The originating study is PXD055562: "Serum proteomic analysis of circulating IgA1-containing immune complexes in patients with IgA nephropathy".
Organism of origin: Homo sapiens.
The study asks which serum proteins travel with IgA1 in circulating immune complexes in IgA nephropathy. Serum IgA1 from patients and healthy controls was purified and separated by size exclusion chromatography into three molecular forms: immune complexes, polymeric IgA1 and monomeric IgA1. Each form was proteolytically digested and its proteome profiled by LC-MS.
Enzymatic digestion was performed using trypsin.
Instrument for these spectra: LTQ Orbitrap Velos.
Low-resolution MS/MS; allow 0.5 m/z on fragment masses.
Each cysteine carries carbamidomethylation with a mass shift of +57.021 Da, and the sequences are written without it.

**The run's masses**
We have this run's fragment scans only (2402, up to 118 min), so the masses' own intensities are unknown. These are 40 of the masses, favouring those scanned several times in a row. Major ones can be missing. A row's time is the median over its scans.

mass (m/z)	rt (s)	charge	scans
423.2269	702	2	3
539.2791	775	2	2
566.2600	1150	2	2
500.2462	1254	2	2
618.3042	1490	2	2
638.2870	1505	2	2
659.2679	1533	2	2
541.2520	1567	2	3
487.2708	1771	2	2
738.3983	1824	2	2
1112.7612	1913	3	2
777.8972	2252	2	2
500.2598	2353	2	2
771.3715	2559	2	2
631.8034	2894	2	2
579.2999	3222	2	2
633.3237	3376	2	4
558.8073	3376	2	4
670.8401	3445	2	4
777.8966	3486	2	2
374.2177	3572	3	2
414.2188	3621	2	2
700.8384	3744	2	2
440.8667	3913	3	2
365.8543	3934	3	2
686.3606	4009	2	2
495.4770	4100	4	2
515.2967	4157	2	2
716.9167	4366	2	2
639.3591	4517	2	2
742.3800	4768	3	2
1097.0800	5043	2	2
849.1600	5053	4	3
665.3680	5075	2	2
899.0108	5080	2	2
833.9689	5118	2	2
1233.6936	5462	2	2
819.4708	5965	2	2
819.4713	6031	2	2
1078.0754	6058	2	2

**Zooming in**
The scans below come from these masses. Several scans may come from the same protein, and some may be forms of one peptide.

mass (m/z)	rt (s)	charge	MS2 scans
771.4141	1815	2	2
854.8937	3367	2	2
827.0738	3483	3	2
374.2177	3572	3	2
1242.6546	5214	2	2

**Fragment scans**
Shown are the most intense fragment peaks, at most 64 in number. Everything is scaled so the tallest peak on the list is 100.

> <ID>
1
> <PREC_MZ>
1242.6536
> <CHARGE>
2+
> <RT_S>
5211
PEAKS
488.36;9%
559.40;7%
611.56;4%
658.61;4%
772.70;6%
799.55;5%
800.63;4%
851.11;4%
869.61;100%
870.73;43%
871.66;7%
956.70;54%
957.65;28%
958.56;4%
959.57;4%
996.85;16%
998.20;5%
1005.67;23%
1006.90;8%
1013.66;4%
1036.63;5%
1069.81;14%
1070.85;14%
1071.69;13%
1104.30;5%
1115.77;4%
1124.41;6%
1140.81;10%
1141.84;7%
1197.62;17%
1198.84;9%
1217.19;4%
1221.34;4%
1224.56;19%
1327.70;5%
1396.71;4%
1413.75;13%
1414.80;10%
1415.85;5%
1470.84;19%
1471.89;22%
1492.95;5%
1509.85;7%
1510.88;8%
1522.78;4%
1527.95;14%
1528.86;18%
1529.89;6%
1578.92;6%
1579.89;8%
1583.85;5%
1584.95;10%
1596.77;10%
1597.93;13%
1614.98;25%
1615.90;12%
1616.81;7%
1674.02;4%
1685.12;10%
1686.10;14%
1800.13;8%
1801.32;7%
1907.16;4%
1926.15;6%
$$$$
Peaks accounted for:
488.36: y4
559.40: y5 +A
658.61: y6 +V
772.70: y8 +GG
869.61: y9 +P
956.70: y10 +S
1069.81: y11 +L
1140.81: y12 +A
1197.62: y13 +G
1413.75: y15 +SE
1470.84: y16 +G
1583.85: y17 +L
1685.12: y18 +T
1800.13: y19 +D
1005.67: y21²⁺ +PL
799.55: b8
1013.66: b10 +TL
1527.95: b16
1614.98: b17 +S
996.85: y21-H2O²⁺
1396.71: b15-H2O
1509.85: b16-H2O
1596.77: b17-H2O
1907.16: b21-H2O
870.73: y9 isotope
957.65: y10 isotope
1141.84: y12 isotope
1615.90: b17 isotope
1801.32: y19 isotope
Peptide call: VTASDPLDTLGSEGALSPGGVASLLR at M+1
P(correct): 40%
Source protein: Complement C4-A (C4A, P0C0L4) (or a close relative), if the peptide is right

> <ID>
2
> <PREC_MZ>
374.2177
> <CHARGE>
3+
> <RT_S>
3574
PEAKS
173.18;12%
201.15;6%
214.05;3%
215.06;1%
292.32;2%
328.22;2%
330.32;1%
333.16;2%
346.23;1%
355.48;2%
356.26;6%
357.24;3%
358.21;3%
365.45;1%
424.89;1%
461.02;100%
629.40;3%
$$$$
Peaks accounted for: no ion series assigned
Peptide call: not identified

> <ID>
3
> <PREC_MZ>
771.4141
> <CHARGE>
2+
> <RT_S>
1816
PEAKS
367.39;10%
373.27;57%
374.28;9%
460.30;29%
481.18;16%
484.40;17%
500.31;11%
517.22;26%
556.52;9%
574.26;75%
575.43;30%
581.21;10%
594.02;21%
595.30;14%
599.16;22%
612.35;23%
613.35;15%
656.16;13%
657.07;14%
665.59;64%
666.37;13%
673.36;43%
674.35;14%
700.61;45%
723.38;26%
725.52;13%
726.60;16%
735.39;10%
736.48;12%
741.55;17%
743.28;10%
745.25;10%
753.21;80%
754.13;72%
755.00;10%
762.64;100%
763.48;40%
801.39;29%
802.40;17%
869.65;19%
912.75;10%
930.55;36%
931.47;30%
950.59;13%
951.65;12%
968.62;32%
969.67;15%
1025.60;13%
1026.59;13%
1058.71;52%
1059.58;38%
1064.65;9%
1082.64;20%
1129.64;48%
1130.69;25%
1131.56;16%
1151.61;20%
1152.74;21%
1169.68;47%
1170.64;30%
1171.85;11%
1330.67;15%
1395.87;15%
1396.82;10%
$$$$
Peaks accounted for:
373.27: y3 +PEK
460.30: y4 +S
517.22: y5 +G
574.26: y6 +G
673.36: y7 +V
801.39: y8 +Q
930.55: y9 +E
1058.71: y10 +Q
1129.64: y11 +A
665.59: y13²⁺ +SL
484.40: b5
612.35: b6 +Q
741.55: b7 +E
869.65: b8 +Q
968.62: b9 +V
1025.60: b10 +G
1082.64: b11 +G
1169.68: b12 +S
1395.87: b14 +PE
500.31: y5-NH3
595.30: b6-NH3
723.38: b7-H2O
950.59: b9-H2O
1064.65: b11-H2O
1151.61: b12-H2O
1152.74: b12-NH3
762.64: parent-H2O²⁺
374.28: y3 isotope
575.43: y6 isotope
674.35: y7 isotope
802.40: y8 isotope
969.67: b9 isotope
1059.58: y10 isotope
1130.69: y11 isotope
1170.64: b12 isotope
1396.82: b14 isotope
Peptide call: VLSLAQEQVGGSPEK
P(correct): 99%
Source protein: Complement C4-A (C4A, P0C0L4) (or a close relative)

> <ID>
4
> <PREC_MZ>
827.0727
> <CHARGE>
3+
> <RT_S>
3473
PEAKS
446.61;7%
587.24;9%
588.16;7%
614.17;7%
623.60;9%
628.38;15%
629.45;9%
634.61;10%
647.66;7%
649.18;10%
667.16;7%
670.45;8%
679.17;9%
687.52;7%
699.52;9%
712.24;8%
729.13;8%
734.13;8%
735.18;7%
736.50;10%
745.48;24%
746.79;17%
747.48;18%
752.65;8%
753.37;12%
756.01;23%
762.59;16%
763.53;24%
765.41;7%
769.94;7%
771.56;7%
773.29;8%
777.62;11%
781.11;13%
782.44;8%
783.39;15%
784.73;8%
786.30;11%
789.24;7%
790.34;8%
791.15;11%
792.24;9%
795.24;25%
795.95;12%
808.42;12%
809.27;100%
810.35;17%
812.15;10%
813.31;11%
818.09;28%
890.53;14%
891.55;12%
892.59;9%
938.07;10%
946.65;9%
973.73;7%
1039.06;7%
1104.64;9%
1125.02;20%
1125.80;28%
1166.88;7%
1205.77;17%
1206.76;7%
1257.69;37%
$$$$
Peaks accounted for:
446.61: y4
647.66: y6 +NS
762.59: y7 +D
890.53: y8 +Q
1104.64: y10 +DV
1205.77: y11 +T
946.65: y17²⁺
1125.02: y20²⁺ +IDK
587.24: b5
771.56: b7 +PS
795.24: b14²⁺
973.73: b17²⁺ +QDN
1166.88: b21²⁺
679.17: b12-H2O²⁺
736.50: b13-H2O²⁺
745.48: b13²⁺ or y7-NH3
1206.76: y11 isotope
Peptide call: TEIDKPSQM[Oxidation]QVTDVQDNSISVK at M+1
P(correct): 65%
Not ruled out: TEIDKPSQ[Deamidated]M[Oxidation]QVTDVQDNSISVK (confidence 15%); TEIDKPSQM[Oxidation]Q[Deamidated]VTDVQDNSISVK (confidence 5%)
Source protein: Fibronectin (FN1, P02751)

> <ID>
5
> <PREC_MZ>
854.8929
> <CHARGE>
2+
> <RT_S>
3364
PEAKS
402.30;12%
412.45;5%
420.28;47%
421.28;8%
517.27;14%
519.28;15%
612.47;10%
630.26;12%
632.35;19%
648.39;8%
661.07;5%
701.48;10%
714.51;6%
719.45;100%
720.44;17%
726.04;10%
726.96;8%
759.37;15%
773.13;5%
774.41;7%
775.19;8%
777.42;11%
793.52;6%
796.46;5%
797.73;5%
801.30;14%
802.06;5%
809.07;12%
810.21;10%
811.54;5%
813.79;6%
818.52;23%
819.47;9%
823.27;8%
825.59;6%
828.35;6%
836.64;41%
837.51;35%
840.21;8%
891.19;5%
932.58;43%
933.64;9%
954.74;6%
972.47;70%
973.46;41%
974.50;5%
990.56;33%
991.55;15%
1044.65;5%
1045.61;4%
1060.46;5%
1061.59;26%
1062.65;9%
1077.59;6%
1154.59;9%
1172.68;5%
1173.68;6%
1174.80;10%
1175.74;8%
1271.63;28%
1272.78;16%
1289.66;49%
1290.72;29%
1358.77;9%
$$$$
Peaks accounted for:
519.28: y4
632.35: y5 +I
818.52: y6 +W
990.56: y8 +GD
517.27: b4
719.45: b6 +SD
1077.59: b9 +GDW
701.48: b6-H2O
759.37: b7-NH3
1060.46: b9-NH3
1172.68: b10-H2O
1173.68: b10-NH3
720.44: b6 isotope
819.47: y6 isotope
991.55: y8 isotope
Peptide call: NFRVSDGDWICPDK
P(correct): 99%
Source protein: Zinc finger Ran-binding domain-containing protein 2 (ZRANB2, O95218)

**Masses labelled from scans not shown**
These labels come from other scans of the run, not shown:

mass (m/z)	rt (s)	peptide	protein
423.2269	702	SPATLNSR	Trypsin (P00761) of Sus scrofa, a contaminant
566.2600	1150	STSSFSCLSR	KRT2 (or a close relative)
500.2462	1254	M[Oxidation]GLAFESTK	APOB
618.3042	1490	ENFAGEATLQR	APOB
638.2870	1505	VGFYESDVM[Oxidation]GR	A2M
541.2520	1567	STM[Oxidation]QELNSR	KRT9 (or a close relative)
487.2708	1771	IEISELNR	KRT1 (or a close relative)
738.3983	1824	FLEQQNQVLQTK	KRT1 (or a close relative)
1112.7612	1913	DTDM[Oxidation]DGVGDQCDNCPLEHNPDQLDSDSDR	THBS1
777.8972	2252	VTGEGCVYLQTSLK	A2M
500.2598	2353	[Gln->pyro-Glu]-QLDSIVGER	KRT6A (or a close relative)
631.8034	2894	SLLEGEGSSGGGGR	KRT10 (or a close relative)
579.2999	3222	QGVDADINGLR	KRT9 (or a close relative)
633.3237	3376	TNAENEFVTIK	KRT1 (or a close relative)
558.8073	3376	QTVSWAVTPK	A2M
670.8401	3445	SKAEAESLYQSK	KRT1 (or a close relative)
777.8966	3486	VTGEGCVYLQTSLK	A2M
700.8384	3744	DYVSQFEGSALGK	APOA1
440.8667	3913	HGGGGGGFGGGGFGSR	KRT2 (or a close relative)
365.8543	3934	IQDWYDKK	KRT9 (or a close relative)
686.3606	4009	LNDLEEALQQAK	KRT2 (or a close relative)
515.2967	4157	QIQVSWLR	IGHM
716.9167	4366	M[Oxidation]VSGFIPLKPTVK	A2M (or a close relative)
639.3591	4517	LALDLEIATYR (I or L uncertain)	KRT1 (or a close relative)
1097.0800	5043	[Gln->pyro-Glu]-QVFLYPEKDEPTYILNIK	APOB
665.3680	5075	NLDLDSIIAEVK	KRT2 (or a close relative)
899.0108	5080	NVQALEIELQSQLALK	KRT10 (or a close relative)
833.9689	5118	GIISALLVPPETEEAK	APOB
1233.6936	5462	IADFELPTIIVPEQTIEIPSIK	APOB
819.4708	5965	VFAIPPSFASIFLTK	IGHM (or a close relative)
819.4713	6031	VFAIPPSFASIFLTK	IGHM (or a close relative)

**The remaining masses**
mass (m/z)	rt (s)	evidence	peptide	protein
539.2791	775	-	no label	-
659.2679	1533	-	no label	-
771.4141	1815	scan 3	VLSLAQEQVGGSPEK	C4A (or a close relative)
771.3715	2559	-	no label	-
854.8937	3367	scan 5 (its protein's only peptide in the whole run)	NFRVSDGDWICPDK	ZRANB2 (rests on one peptide)
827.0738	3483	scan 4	TEIDKPSQM[Oxidation]QVTDVQDNSISVK at M+1 (modification uncertain)	FN1
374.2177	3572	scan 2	no label	-
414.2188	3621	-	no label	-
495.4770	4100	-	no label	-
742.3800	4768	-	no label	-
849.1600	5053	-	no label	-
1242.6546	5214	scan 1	VTASDPLDTLGSEGALSPGGVASLLR at M+1 (only a guess)	C4A (or a close relative), if the peptide is right
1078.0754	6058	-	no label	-